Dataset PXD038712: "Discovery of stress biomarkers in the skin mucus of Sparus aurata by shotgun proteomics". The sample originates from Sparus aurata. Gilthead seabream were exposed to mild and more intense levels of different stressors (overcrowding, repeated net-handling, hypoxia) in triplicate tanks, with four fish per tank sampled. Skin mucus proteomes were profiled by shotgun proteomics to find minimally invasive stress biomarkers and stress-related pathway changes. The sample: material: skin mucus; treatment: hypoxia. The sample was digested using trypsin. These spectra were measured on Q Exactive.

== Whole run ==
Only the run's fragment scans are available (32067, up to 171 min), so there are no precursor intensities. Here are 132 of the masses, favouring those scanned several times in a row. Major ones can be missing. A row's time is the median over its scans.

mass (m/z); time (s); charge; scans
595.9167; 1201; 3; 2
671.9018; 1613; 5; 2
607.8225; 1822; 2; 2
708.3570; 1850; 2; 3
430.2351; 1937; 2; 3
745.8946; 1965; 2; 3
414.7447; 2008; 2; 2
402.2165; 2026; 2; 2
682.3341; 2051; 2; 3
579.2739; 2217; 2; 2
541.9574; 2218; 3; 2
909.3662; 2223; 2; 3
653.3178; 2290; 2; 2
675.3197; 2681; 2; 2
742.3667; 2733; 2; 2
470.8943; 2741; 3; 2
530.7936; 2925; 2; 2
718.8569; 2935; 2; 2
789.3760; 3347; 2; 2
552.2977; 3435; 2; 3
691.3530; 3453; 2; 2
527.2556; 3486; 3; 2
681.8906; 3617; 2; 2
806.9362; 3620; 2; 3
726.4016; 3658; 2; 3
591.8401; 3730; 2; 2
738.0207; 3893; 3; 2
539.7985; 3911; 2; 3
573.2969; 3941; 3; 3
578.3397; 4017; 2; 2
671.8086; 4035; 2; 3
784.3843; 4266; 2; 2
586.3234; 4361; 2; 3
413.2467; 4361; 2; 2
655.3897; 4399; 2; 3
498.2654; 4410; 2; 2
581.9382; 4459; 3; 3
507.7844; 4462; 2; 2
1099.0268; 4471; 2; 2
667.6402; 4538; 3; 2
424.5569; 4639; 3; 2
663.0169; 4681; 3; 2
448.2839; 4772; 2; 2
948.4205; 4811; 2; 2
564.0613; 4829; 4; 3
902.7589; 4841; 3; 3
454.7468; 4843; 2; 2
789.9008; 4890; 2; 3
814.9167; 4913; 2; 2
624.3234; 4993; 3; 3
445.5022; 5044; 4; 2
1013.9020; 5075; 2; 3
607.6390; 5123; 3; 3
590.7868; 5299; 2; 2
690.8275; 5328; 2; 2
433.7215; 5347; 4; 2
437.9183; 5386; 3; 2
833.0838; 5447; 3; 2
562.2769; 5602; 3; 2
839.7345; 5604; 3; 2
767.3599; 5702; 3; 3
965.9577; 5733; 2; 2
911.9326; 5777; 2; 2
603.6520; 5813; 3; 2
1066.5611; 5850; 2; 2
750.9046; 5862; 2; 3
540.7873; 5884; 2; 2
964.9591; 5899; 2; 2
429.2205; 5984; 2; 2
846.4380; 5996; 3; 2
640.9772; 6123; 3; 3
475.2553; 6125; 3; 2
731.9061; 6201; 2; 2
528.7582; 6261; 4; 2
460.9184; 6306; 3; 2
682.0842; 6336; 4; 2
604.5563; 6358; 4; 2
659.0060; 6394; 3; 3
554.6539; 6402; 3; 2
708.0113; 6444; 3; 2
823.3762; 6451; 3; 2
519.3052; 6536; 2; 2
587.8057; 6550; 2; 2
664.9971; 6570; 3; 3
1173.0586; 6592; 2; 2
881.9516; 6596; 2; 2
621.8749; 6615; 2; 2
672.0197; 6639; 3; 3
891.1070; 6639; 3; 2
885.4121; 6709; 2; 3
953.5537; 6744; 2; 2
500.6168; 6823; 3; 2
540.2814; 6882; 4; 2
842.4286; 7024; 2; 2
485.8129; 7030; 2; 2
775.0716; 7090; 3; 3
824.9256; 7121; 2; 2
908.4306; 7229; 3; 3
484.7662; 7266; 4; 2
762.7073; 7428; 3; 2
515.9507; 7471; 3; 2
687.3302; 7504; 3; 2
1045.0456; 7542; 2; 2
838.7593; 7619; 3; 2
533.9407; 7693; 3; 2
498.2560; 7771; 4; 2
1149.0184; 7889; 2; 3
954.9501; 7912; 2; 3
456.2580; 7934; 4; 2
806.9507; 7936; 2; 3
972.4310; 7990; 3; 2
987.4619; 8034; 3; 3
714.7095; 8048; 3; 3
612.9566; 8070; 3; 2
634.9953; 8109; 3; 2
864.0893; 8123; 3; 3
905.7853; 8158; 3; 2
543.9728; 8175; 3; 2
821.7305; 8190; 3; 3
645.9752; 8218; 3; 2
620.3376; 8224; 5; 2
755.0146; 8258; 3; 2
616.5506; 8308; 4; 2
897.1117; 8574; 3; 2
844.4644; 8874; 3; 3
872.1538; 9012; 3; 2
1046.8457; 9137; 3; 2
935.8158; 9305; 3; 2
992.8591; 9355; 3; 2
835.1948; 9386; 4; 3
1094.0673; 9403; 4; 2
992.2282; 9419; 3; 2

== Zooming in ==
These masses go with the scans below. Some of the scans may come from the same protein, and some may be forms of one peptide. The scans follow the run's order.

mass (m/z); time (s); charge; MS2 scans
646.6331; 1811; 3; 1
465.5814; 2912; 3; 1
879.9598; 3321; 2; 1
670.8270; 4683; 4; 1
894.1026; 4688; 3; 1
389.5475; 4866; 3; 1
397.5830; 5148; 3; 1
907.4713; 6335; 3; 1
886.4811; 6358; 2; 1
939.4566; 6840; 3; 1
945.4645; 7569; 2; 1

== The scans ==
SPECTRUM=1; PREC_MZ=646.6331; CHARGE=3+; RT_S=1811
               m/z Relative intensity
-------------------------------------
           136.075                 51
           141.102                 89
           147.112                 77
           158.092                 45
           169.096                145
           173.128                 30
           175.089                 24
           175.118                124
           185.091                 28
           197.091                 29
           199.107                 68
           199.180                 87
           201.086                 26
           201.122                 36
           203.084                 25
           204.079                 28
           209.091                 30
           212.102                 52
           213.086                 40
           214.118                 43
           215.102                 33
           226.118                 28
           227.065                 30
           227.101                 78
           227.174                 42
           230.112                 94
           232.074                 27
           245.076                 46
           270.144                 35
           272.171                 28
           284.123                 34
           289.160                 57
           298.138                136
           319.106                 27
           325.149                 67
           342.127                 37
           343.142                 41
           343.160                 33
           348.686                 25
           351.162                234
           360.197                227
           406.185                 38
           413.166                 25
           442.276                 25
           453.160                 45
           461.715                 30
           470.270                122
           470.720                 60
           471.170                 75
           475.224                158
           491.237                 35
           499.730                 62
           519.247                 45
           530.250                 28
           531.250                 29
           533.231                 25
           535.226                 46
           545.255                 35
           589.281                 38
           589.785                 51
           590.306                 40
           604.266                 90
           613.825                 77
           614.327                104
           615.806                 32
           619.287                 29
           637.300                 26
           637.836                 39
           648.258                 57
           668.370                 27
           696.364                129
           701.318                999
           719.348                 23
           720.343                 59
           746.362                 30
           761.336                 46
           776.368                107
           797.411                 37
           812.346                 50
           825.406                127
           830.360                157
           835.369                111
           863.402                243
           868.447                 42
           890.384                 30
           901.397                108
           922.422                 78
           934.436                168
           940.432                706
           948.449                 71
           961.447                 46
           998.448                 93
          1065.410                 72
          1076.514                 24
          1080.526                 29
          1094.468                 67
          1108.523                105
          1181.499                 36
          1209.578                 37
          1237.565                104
Assigned peaks: 175.118 is y1 +R; 289.160 is y3 +GG; 360.197 is y4 +A; 475.224 is y5 +D; 604.266 is y6 +E; 701.318 is y7 +P; 351.162 is y7²⁺; 830.360 is y8 +E; 901.397 is y9 +A; 998.448 is y10 +P; 499.730 is y10²⁺; 470.270 is b4; 696.364 is b6 +PE; 348.686 is b6²⁺; 825.406 is b7 +E; 940.432 is b8 +D; 470.720 is b8²⁺; 519.247 is b9²⁺ +P; 1108.523 is b10 +A; 1237.565 is b11 +E; 619.287 is b11²⁺; 158.092 is y1-NH3; 812.346 is y8-H2O; 922.422 is b8-H2O; 461.715 is b8-H2O²⁺; 442.276 is a4; 668.370 is a6; 797.411 is a7; 1080.526 is a10; 141.102 is int AP-CO; 169.096 is int AP; 185.091 is int DP-CO; 199.107 is int PE-CO; 201.086 is int EA; 209.091 is int PE-H2O; 213.086 is int DP; 227.065 is int ED-H2O; 227.101 is int PE; 245.076 is int ED; 284.123 is int DPA; 298.138 is int EAP; 342.127 is int EDP; 413.166 is int EDPA; 471.170 is int PEED
First choice: LREAPEEDPAEPEDAGGR
ID confidence: high
From: Si:ch73-173p19.1 (si:ch73-173p19.1, A0A671YFL1)

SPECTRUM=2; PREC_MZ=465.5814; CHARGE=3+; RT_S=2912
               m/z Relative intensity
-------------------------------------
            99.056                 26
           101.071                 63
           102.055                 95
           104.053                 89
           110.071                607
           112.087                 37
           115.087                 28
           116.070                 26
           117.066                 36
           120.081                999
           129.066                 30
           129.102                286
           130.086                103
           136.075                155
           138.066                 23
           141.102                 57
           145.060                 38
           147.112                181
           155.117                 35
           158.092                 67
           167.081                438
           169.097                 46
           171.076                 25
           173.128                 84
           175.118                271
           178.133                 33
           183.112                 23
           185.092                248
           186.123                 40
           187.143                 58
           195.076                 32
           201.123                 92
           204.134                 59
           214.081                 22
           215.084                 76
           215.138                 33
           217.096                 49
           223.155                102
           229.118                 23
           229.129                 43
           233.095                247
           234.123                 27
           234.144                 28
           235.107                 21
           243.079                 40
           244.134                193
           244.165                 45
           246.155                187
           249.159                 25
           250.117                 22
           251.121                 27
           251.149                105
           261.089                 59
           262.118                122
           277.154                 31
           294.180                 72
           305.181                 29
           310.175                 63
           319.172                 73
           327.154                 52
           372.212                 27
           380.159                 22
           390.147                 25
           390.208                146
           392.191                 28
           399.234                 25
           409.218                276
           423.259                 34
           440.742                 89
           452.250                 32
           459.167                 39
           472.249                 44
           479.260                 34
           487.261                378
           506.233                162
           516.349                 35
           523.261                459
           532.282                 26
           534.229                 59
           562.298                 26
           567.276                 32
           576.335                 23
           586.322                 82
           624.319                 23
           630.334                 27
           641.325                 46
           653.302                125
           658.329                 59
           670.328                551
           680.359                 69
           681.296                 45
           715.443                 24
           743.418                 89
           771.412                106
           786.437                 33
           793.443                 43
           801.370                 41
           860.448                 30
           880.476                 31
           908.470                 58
Assigned peaks: 175.118 is y1 +R; 319.172 is y3 +SG; 390.208 is y4 +A; 487.261 is y5 +P; 244.134 is y5²⁺; 624.319 is y6 +H; 641.325 is y11²⁺; 201.123 is b2 +LS; 472.249 is b4 +DR; 658.329 is b5 +W; 771.412 is b6 +I; 908.470 is b7 +H; 158.092 is y1-NH3; 183.112 is b2-H2O; 173.128 is a2; 630.334 is a5; 743.418 is a6; 880.476 is a7; 110.071 is H immonium; 112.087 is R-NH3 immonium
First choice: LSDRWIHPASGR
ID confidence: high
From: GTP:AMP phosphotransferase AK3, mitochondrial (AK4, A0A671VDT3)

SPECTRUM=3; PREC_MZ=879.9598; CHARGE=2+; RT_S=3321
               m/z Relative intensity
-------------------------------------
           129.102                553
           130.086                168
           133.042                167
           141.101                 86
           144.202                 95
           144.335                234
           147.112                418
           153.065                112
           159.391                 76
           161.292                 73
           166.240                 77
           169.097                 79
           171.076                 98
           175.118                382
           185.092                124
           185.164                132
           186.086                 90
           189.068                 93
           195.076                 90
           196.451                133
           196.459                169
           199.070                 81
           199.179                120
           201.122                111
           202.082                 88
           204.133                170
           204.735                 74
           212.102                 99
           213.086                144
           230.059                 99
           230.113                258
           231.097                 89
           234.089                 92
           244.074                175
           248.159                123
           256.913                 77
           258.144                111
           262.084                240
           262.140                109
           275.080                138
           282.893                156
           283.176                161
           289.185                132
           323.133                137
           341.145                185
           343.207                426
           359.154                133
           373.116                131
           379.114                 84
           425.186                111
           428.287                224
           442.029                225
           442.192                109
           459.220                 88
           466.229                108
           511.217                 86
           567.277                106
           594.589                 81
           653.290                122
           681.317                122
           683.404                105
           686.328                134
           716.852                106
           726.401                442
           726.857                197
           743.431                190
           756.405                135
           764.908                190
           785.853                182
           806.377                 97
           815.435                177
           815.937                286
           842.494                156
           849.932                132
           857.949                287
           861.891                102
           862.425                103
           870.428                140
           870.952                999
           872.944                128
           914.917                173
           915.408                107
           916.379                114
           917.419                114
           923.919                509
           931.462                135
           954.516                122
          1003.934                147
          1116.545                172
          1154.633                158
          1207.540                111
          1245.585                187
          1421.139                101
Assigned peaks: 175.118 is y1 +R; 343.207 is y3 +PA; 743.431 is y6 +PFR; 842.494 is y7 +V; 764.908 is y13²⁺; 815.435 is y14²⁺ +T; 231.097 is b2 +ET; 359.154 is b3 +Q; 917.419 is b8; 726.401 is y6-NH3; 954.516 is y8-NH3; 1154.633 is y10-NH3; 756.405 is y13-NH3²⁺; 213.086 is b2-H2O; 341.145 is b3-H2O; 442.192 is b4-H2O; 870.952 is precursor-H2O²⁺; 459.220 is int TQTQ; 815.937 is y14²⁺ M+1
First choice: ETQTQTVEVPFRPAR
ID confidence: high
From: Cytoplasmic aconitate hydratase (ACO1, A0A671UBX0)
Another precursor seems to contribute: C[Carbamidomethyl]TEENC[Carbamidomethyl]PGTC[Carbamidomethyl]SVEGGAHINTFDGK, charge 3, m/z 880.70; its peaks: 147.112 is y1; 204.133 is y2; 262.084 is b2; 466.229 is y4; 567.277 is y5; 681.317 is y6; 931.462 is y8; 1116.545 is y11; 1245.585 is y12

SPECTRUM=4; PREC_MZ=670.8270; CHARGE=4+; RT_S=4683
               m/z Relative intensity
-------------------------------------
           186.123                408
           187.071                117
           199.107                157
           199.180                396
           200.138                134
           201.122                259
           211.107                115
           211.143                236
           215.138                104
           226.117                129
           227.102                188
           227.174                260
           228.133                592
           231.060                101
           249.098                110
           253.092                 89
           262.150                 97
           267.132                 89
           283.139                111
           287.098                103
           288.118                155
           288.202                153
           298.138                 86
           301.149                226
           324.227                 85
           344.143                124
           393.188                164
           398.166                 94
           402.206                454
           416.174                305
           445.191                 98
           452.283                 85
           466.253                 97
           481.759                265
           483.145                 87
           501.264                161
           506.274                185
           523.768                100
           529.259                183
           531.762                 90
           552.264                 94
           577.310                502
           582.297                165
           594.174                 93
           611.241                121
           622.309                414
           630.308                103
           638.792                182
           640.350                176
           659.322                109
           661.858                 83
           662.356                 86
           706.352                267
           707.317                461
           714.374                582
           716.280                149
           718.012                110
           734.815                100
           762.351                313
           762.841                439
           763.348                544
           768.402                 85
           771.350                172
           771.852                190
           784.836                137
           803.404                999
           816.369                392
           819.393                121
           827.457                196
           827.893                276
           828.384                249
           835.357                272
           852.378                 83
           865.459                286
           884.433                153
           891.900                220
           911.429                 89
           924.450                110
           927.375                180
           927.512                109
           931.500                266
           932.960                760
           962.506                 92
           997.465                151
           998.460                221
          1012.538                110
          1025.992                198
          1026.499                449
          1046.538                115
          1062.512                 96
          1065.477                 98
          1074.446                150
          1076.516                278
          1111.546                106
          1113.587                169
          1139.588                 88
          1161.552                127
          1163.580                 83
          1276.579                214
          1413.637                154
Assigned peaks: 262.150 is y2 +SR; 393.188 is y3 +M; 506.274 is y4 +L; 577.310 is y5 +A; 706.352 is y6 +E; 803.404 is y7 +P; 402.206 is y7²⁺; 931.500 is y8 +K; 466.253 is y8²⁺; 523.768 is y9²⁺ +D; 1161.552 is y10 +D; 1276.579 is y11 +D; 638.792 is y11²⁺; 1413.637 is y12 +H; 707.317 is y12²⁺; 771.350 is y13²⁺ +Q; 827.893 is y14²⁺ +I; 552.264 is y14³⁺; 884.433 is y15²⁺ +L; 932.960 is y16²⁺ +P; 622.309 is y16³⁺; 1025.992 is y18²⁺ +GE; 1076.516 is y19²⁺ +T; 718.012 is y19³⁺; 186.123 is b2 +GK; 301.149 is b3 +D; 416.174 is b4 +D; 529.259 is b5 +I; 630.308 is b6 +T; 816.369 is b8 +GE; 1026.499 is b10 +PL; 1139.588 is b11 +I; 762.351 is y13-H2O²⁺; 762.841 is y13-NH3²⁺; 924.450 is y16-NH3²⁺; 283.139 is b3-H2O; 398.166 is b4-H2O; 501.264 is a5; 187.071 is int GE; 199.107 is int EP-CO; 199.180 is int LI-CO; 211.143 is int PL; 215.138 is int IT; 227.102 is int EP; 227.174 is int LI; 231.060 is int DD; 253.092 is int HD; 288.118 is int TGE; 298.138 is int PEA; 324.227 is int PLI; 344.143 is int DDI; 445.191 is int DDIT; 452.283 is int PLIQ; 483.145 is int HDDD; 763.348 is y13-NH3²⁺ M+1; 771.852 is y13²⁺ M+1
First choice: GKDDITGEPLIQHDDDKPEALMSR
ID confidence: high
From: GTP:AMP phosphotransferase AK3, mitochondrial (AK4, A0A671VDT3)

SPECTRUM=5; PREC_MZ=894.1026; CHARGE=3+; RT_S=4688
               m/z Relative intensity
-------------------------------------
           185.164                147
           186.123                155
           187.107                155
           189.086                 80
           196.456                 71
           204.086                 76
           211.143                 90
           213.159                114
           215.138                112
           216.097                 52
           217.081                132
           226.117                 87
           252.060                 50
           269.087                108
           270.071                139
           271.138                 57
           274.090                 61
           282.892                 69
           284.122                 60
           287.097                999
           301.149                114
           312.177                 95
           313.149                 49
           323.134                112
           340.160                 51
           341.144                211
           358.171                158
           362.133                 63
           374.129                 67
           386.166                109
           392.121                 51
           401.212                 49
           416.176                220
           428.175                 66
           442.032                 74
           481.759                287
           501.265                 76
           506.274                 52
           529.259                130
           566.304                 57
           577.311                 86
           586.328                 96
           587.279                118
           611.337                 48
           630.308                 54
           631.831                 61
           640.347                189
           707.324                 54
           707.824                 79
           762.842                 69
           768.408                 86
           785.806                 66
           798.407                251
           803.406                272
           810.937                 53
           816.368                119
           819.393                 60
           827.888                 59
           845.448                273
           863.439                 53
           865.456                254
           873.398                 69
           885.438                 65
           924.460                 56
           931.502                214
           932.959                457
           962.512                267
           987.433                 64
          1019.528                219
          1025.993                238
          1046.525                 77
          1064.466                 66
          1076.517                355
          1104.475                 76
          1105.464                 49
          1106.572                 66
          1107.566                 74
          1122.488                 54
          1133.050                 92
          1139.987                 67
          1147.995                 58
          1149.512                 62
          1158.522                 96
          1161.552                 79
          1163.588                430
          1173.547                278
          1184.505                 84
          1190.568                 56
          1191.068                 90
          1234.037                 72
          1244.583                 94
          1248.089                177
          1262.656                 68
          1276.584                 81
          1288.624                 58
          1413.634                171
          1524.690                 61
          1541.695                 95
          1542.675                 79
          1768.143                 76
Same neutral mass as scan 4, at another charge and at about the same time. Recurring here: that scan's y10, y11, y12, y12²⁺, y14²⁺, y16²⁺, y18²⁺ and y19²⁺.
Assigned peaks: 506.274 is y4; 577.311 is y5 +A; 803.406 is y7 +PE; 931.502 is y8 +K; 1046.525 is y9 +D; 1161.552 is y10 +D; 1276.584 is y11 +D; 1413.634 is y12 +H; 707.324 is y12²⁺; 1541.695 is y13 +Q; 827.888 is y14²⁺ +I; 932.959 is y16²⁺ +PL; 1025.993 is y18²⁺ +GE; 1076.517 is y19²⁺ +T; 1133.050 is y20²⁺ +I; 1190.568 is y21²⁺ +D; 1248.089 is y22²⁺ +D; 186.123 is b2 +GK; 301.149 is b3 +D; 416.176 is b4 +D; 529.259 is b5 +I; 630.308 is b6 +T; 816.368 is b8 +GE; 762.842 is y13-NH3²⁺; 284.122 is b3-NH3; 1244.583 is b23-H2O²⁺; 501.265 is a5; 707.824 is y12²⁺ M+1; 1191.068 is y21²⁺ M+1
First choice: GKDDITGEPLIQHDDDKPEALMSR
ID confidence: high
From: GTP:AMP phosphotransferase AK3, mitochondrial (AK4, A0A671VDT3)

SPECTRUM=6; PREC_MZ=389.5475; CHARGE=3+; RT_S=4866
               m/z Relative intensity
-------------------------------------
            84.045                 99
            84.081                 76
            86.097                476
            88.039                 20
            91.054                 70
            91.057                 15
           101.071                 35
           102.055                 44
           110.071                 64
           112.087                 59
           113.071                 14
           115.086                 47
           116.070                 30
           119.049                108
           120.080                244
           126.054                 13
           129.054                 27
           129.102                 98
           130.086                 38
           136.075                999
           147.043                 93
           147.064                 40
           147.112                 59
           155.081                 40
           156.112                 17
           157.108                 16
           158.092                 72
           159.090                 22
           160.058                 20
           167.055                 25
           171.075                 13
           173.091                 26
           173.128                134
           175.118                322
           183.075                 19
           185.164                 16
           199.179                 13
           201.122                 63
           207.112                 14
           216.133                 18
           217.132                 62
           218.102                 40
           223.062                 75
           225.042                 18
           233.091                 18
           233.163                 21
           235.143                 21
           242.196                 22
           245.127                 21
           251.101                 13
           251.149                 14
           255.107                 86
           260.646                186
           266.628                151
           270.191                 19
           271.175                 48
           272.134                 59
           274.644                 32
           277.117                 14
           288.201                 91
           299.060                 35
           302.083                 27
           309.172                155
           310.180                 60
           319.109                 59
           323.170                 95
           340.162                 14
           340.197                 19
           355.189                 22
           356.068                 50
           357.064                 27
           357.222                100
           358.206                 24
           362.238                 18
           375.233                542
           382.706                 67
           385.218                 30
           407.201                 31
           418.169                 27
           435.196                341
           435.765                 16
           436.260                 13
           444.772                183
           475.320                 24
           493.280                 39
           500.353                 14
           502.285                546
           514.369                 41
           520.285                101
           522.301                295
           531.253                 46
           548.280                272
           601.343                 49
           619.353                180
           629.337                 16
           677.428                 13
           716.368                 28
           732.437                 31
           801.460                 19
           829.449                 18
Assigned peaks: 175.118 is y1 +R; 288.201 is y2 +I; 375.233 is y3 +S; 522.301 is y4 +F; 619.353 is y5 +P; 310.180 is y5²⁺; 732.437 is y6 +L; 444.772 is y7²⁺ +R; 502.285 is y8²⁺ +D; 435.196 is b3 +YDR; 218.102 is b3²⁺; 548.280 is b4 +L; 274.644 is b4²⁺; 323.170 is b5²⁺ +P; 157.108 is y1-H2O; 158.092 is y1-NH3; 270.191 is y2-H2O; 271.175 is y2-NH3; 357.222 is y3-H2O; 358.206 is y3-NH3; 601.343 is y5-H2O; 435.765 is y7-H2O²⁺; 436.260 is y7-NH3²⁺; 493.280 is y8-H2O²⁺; 418.169 is b3-NH3; 531.253 is b4-NH3; 251.101 is a2; 407.201 is a3; 520.285 is a4; 173.128 is int SI-CO; 201.122 is int SI; 217.132 is int PF-CO; 245.127 is int PF; 272.134 is int DR; 385.218 is int DRL; 86.097 is L/I immonium; 88.039 is D immonium; 112.087 is R-NH3 immonium; 120.080 is F immonium; 136.075 is Y immonium
First choice: YDRLPFSIR
ID confidence: high
From: Cytoplasmic aconitate hydratase (ACO1, A0A671UBX0)

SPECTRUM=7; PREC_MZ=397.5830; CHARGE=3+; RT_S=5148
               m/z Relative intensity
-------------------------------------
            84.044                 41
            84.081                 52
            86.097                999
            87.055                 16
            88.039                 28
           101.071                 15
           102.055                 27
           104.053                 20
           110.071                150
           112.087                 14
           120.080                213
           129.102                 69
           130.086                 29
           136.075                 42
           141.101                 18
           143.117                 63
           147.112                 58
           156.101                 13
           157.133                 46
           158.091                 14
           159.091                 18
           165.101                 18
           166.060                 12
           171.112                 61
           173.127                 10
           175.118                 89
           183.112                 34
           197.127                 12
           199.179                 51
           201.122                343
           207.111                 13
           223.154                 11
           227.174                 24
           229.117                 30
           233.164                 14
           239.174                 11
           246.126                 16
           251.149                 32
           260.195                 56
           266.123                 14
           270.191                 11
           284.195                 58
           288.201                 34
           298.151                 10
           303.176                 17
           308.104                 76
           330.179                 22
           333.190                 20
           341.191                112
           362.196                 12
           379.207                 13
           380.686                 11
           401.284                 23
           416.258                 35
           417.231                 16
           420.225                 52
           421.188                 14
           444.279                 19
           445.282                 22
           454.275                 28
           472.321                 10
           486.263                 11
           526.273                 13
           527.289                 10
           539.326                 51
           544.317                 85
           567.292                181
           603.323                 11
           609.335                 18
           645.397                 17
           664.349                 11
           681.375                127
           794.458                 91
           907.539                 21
Assigned peaks: 175.118 is y1 +R; 303.176 is y2 +Q; 416.258 is y3 +L; 544.317 is y4 +Q; 681.375 is y5 +H; 341.191 is y5²⁺; 794.458 is y6 +L; 907.539 is y7 +I; 454.275 is y7²⁺; 539.326 is y9²⁺ +GL; 171.112 is b2 +LG; 284.195 is b3 +L; 158.091 is y1-NH3; 527.289 is y4-NH3; 664.349 is y5-NH3; 143.117 is a2; 199.179 is int LI-CO; 223.154 is int LH-CO; 227.174 is int LI; 251.149 is int LH; 266.123 is int HQ; 379.207 is int LHQ; 84.044 is Q-NH3 immonium; 86.097 is L/I immonium; 101.071 is Q immonium; 110.071 is H immonium; 112.087 is R-NH3 immonium
First choice: LGLILHQLQR
ID confidence: high
From: Tetratricopeptide repeat protein 7B (TTC7B, A0A671XLS7)

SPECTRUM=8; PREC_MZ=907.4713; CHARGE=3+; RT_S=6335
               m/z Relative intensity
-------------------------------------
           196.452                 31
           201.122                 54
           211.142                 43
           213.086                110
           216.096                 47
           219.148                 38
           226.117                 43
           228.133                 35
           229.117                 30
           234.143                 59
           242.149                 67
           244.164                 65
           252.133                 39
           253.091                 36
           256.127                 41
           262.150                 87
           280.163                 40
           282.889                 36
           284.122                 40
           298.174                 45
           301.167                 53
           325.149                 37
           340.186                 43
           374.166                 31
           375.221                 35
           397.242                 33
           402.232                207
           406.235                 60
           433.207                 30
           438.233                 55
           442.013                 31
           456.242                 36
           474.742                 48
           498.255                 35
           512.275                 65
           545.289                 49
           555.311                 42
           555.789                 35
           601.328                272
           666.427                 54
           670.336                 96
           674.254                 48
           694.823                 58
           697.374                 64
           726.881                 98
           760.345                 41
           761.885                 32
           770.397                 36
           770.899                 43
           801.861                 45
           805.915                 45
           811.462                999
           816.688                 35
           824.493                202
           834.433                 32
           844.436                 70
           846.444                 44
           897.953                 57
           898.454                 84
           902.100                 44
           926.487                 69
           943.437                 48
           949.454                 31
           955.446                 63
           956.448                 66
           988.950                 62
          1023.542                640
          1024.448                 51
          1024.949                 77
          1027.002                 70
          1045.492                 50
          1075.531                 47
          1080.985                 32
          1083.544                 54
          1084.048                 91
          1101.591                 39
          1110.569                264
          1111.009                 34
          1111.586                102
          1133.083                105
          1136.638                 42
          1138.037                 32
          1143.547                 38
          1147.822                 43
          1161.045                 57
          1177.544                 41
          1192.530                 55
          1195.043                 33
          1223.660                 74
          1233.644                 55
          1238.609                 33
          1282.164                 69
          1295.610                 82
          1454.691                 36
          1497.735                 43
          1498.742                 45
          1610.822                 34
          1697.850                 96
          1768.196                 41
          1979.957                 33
Assigned peaks: 262.150 is y2 +SR; 601.328 is y5 +PIE; 301.167 is y5²⁺; 811.462 is y7 +PL; 406.235 is y7²⁺; 926.487 is y8 +D; 1023.542 is y9 +P; 512.275 is y9²⁺; 1110.569 is y10 +S; 555.789 is y10²⁺; 1027.002 is y18²⁺; 1083.544 is y19²⁺ +L; 1133.083 is y20²⁺ +V; 256.127 is b3 +ASP; 456.242 is b5 +SL; 555.311 is b6 +V; 824.493 is b8 +LR; 1136.638 is b11 +PSQ; 1223.660 is b12 +S; 1497.735 is b14 +C[Carbamidomethyl]N; 1610.822 is b15 +L; 805.915 is b15²⁺; 1697.850 is b16 +S; 897.953 is b17²⁺ +P; 374.166 is y3-NH3; 325.149 is b4-H2O; 438.233 is b5-H2O; 228.133 is a3; 201.122 is int SL; 211.142 is int PL; 213.086 is int PD; 216.096 is int SQ; 280.163 is int PSL-H2O; 298.174 is int PSL; 340.186 is int PIE; 397.242 is int PSLV; 666.427 is int PSLVLR; 674.254 is int PSQSC[Carbamidomethyl]N; 898.454 is b17²⁺ M+1; 1084.048 is y19²⁺ M+1; 1498.742 is b14 M+1
First choice: ASPSLVLRPSQSC[Carbamidomethyl]NLSPDPLPIESR
ID confidence: high
From: Si:ch73-173p19.1 (si:ch73-173p19.1, A0A671YFL1)

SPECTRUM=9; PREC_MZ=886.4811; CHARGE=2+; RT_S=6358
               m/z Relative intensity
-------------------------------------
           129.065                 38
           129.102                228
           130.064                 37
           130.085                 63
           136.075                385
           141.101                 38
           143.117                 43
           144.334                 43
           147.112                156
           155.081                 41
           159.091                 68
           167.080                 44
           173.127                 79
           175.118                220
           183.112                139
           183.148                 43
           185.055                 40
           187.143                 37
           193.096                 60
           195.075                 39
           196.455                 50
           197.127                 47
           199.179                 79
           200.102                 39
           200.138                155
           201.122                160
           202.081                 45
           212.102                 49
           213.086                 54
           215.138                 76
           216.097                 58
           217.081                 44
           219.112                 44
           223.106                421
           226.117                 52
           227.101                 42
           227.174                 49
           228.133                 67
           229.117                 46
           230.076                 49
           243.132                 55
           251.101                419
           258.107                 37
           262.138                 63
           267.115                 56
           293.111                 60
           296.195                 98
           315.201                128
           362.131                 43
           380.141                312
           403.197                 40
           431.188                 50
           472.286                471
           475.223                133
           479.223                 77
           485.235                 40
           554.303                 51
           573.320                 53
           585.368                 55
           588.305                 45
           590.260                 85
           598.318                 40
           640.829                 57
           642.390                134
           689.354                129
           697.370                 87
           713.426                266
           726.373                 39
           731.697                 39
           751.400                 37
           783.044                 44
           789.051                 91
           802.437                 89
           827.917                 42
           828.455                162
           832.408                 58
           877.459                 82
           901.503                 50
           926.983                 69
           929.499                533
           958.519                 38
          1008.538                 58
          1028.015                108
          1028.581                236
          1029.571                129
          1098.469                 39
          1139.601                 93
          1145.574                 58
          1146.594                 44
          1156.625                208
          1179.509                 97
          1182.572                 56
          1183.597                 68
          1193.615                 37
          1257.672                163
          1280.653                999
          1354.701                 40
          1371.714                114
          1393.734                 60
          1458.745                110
Assigned peaks: 175.118 is y1 +R; 472.286 is y4 +PSL; 585.368 is y5 +L; 642.390 is y6 +G; 713.426 is y7 +A; 828.455 is y8 +D; 929.499 is y9 +T; 1156.625 is y11 +QV; 1257.672 is y12 +T; 1371.714 is y13 +N; 1458.745 is y14 +S; 201.122 is b2 +LS; 1139.601 is y11-NH3; 183.112 is b2-H2O; 296.195 is b3-H2O; 598.318 is b6-H2O; 726.373 is b7-H2O; 173.127 is a2; 431.188 is int SNTQ
First choice: LSLSNTQVTDAGLPSLR
ID confidence: high
From: Si:ch73-173p19.1 (si:ch73-173p19.1, A0A671YFL1)

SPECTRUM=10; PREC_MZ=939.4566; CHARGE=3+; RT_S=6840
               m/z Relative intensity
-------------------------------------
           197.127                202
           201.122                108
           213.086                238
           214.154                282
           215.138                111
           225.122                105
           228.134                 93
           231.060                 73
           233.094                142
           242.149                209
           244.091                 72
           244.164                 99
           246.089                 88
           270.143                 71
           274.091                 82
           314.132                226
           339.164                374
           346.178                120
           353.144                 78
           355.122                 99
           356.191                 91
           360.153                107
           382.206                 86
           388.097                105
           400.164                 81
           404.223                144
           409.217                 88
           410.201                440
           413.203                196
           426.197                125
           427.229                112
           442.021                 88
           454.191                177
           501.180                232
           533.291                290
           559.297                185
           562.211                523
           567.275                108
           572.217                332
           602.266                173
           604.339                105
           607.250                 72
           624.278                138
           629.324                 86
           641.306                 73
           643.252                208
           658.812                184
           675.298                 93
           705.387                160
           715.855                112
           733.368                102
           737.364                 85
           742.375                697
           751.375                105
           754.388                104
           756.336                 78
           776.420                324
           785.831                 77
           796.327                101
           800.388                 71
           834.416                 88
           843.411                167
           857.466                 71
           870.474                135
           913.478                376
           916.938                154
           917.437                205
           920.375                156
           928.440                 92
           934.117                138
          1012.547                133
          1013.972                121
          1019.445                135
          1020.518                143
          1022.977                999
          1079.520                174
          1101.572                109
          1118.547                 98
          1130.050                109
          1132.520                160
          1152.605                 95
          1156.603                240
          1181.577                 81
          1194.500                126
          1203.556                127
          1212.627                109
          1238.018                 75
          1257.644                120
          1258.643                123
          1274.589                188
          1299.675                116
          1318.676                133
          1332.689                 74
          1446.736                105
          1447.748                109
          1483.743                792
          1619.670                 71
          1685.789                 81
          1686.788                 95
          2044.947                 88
Assigned peaks: 404.223 is y4; 604.339 is y6 +SI; 705.387 is y7 +T; 776.420 is y8 +A; 913.478 is y9 +H; 1012.547 is y10 +V; 1156.603 is y12 +GS; 1257.644 is y13 +T; 629.324 is y13²⁺; 1483.743 is y15 +PE; 742.375 is y15²⁺; 1685.789 is y17 +SD; 843.411 is y17²⁺; 916.938 is y18²⁺ +F; 2044.947 is y20 +PD; 1022.977 is y20²⁺; 1079.520 is y21²⁺ +L; 1130.050 is y22²⁺ +T; 242.149 is b2 +QL; 356.191 is b3 +N; 427.229 is b4 +A; 733.368 is y15-H2O²⁺; 1013.972 is y20-H2O²⁺; 225.122 is b2-NH3; 339.164 is b3-NH3; 409.217 is b4-H2O; 410.201 is b4-NH3; 641.306 is b6-H2O; 754.388 is b7-H2O; 214.154 is a2; 197.127 is int TL-H2O; 201.122 is int SI; 213.086 is int PD; 215.138 is int TL; 228.134 is int LN; 233.094 is int MT; 346.178 is int MTL; 360.153 is int PDF; 562.211 is int PDFSD; 917.437 is y18²⁺ M+1; 1258.643 is y13 M+1; 1686.788 is y17 M+1
First choice: QLNAMTLPDFSDPETGSVHATSIAASR
ID confidence: high
From: Tetratricopeptide repeat protein 7B (TTC7B, A0A671XLS7)

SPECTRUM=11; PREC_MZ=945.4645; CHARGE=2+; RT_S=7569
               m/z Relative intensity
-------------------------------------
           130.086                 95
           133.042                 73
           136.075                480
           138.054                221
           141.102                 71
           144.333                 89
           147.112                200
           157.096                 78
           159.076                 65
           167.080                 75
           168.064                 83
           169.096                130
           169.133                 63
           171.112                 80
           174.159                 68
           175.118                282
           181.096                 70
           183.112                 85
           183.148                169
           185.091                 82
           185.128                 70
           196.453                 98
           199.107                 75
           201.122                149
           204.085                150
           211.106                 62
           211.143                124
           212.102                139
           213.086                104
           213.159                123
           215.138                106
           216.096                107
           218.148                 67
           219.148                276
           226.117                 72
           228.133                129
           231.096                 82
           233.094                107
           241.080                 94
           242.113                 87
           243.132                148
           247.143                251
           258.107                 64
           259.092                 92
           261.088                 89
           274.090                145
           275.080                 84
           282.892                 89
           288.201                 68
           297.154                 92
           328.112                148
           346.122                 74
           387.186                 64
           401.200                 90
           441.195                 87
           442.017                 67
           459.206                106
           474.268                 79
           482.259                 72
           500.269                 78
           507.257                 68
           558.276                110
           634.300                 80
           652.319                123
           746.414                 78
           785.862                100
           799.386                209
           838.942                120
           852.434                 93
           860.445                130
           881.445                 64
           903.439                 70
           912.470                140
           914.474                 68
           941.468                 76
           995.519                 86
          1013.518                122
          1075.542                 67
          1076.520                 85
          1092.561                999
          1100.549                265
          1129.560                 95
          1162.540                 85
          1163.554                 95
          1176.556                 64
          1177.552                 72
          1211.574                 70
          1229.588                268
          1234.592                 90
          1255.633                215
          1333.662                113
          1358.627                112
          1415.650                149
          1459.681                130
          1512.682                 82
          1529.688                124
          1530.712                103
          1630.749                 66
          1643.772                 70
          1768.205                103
Assigned peaks: 175.118 is y1 +R; 288.201 is y2 +L; 995.519 is y8; 1092.561 is y9 +P; 1255.633 is y10 +Y; 1415.650 is y11 +C[Carbamidomethyl]; 1529.688 is y12 +N; 247.143 is b2 +FV; 474.268 is b4 +LN; 634.300 is b5 +C[Carbamidomethyl]; 1075.542 is y9-NH3; 1512.682 is y12-NH3; 219.148 is a2; 133.042 is C(cam) immonium; 136.075 is Y immonium
First choice: FVLNC[Carbamidomethyl]YPYSTNELLR picked at isotope +1
ID confidence: high
From: Si:ch73-173p19.1 (si:ch73-173p19.1, A0A671YFL1)

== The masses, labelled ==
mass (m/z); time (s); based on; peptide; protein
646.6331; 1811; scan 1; LREAPEEDPAEPEDAGGR; si:ch73-173p19.1
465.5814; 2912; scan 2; LSDRWIHPASGR; AK4
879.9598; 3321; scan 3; ETQTQTVEVPFRPAR; ACO1
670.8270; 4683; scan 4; GKDDITGEPLIQHDDDKPEALMSR; AK4
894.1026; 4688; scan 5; GKDDITGEPLIQHDDDKPEALMSR; AK4
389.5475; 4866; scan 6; YDRLPFSIR; ACO1
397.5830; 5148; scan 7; LGLILHQLQR; TTC7B
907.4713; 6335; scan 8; ASPSLVLRPSQSC[Carbamidomethyl]NLSPDPLPIESR; si:ch73-173p19.1
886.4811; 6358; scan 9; LSLSNTQVTDAGLPSLR; si:ch73-173p19.1
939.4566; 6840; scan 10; QLNAMTLPDFSDPETGSVHATSIAASR; TTC7B
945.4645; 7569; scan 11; FVLNC[Carbamidomethyl]YPYSTNELLR picked at isotope +1; si:ch73-173p19.1

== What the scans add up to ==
- Scans 1, 8, 9 and 11: 4 peptides of Si:ch73-173p19.1 (si:ch73-173p19.1, A0A671YFL1). These scans cover residues 90-114, 411-428, 533-547 and 780-796 of its 922 residues.
- Scans 2, 4 and 5: 2 peptides of GTP:AMP phosphotransferase AK3, mitochondrial (AK4, A0A671VDT3). These scans cover residues 122-133 and 146-169 of its 226 residues.
- Scans 3 and 6: 2 peptides of Cytoplasmic aconitate hydratase (ACO1, A0A671UBX0). These scans cover residues 36-44 and 72-86 of its 910 residues.
- Scans 7 and 10: 2 peptides of Tetratricopeptide repeat protein 7B (TTC7B, A0A671XLS7). These scans cover residues 685-711 and 814-823 of its 887 residues.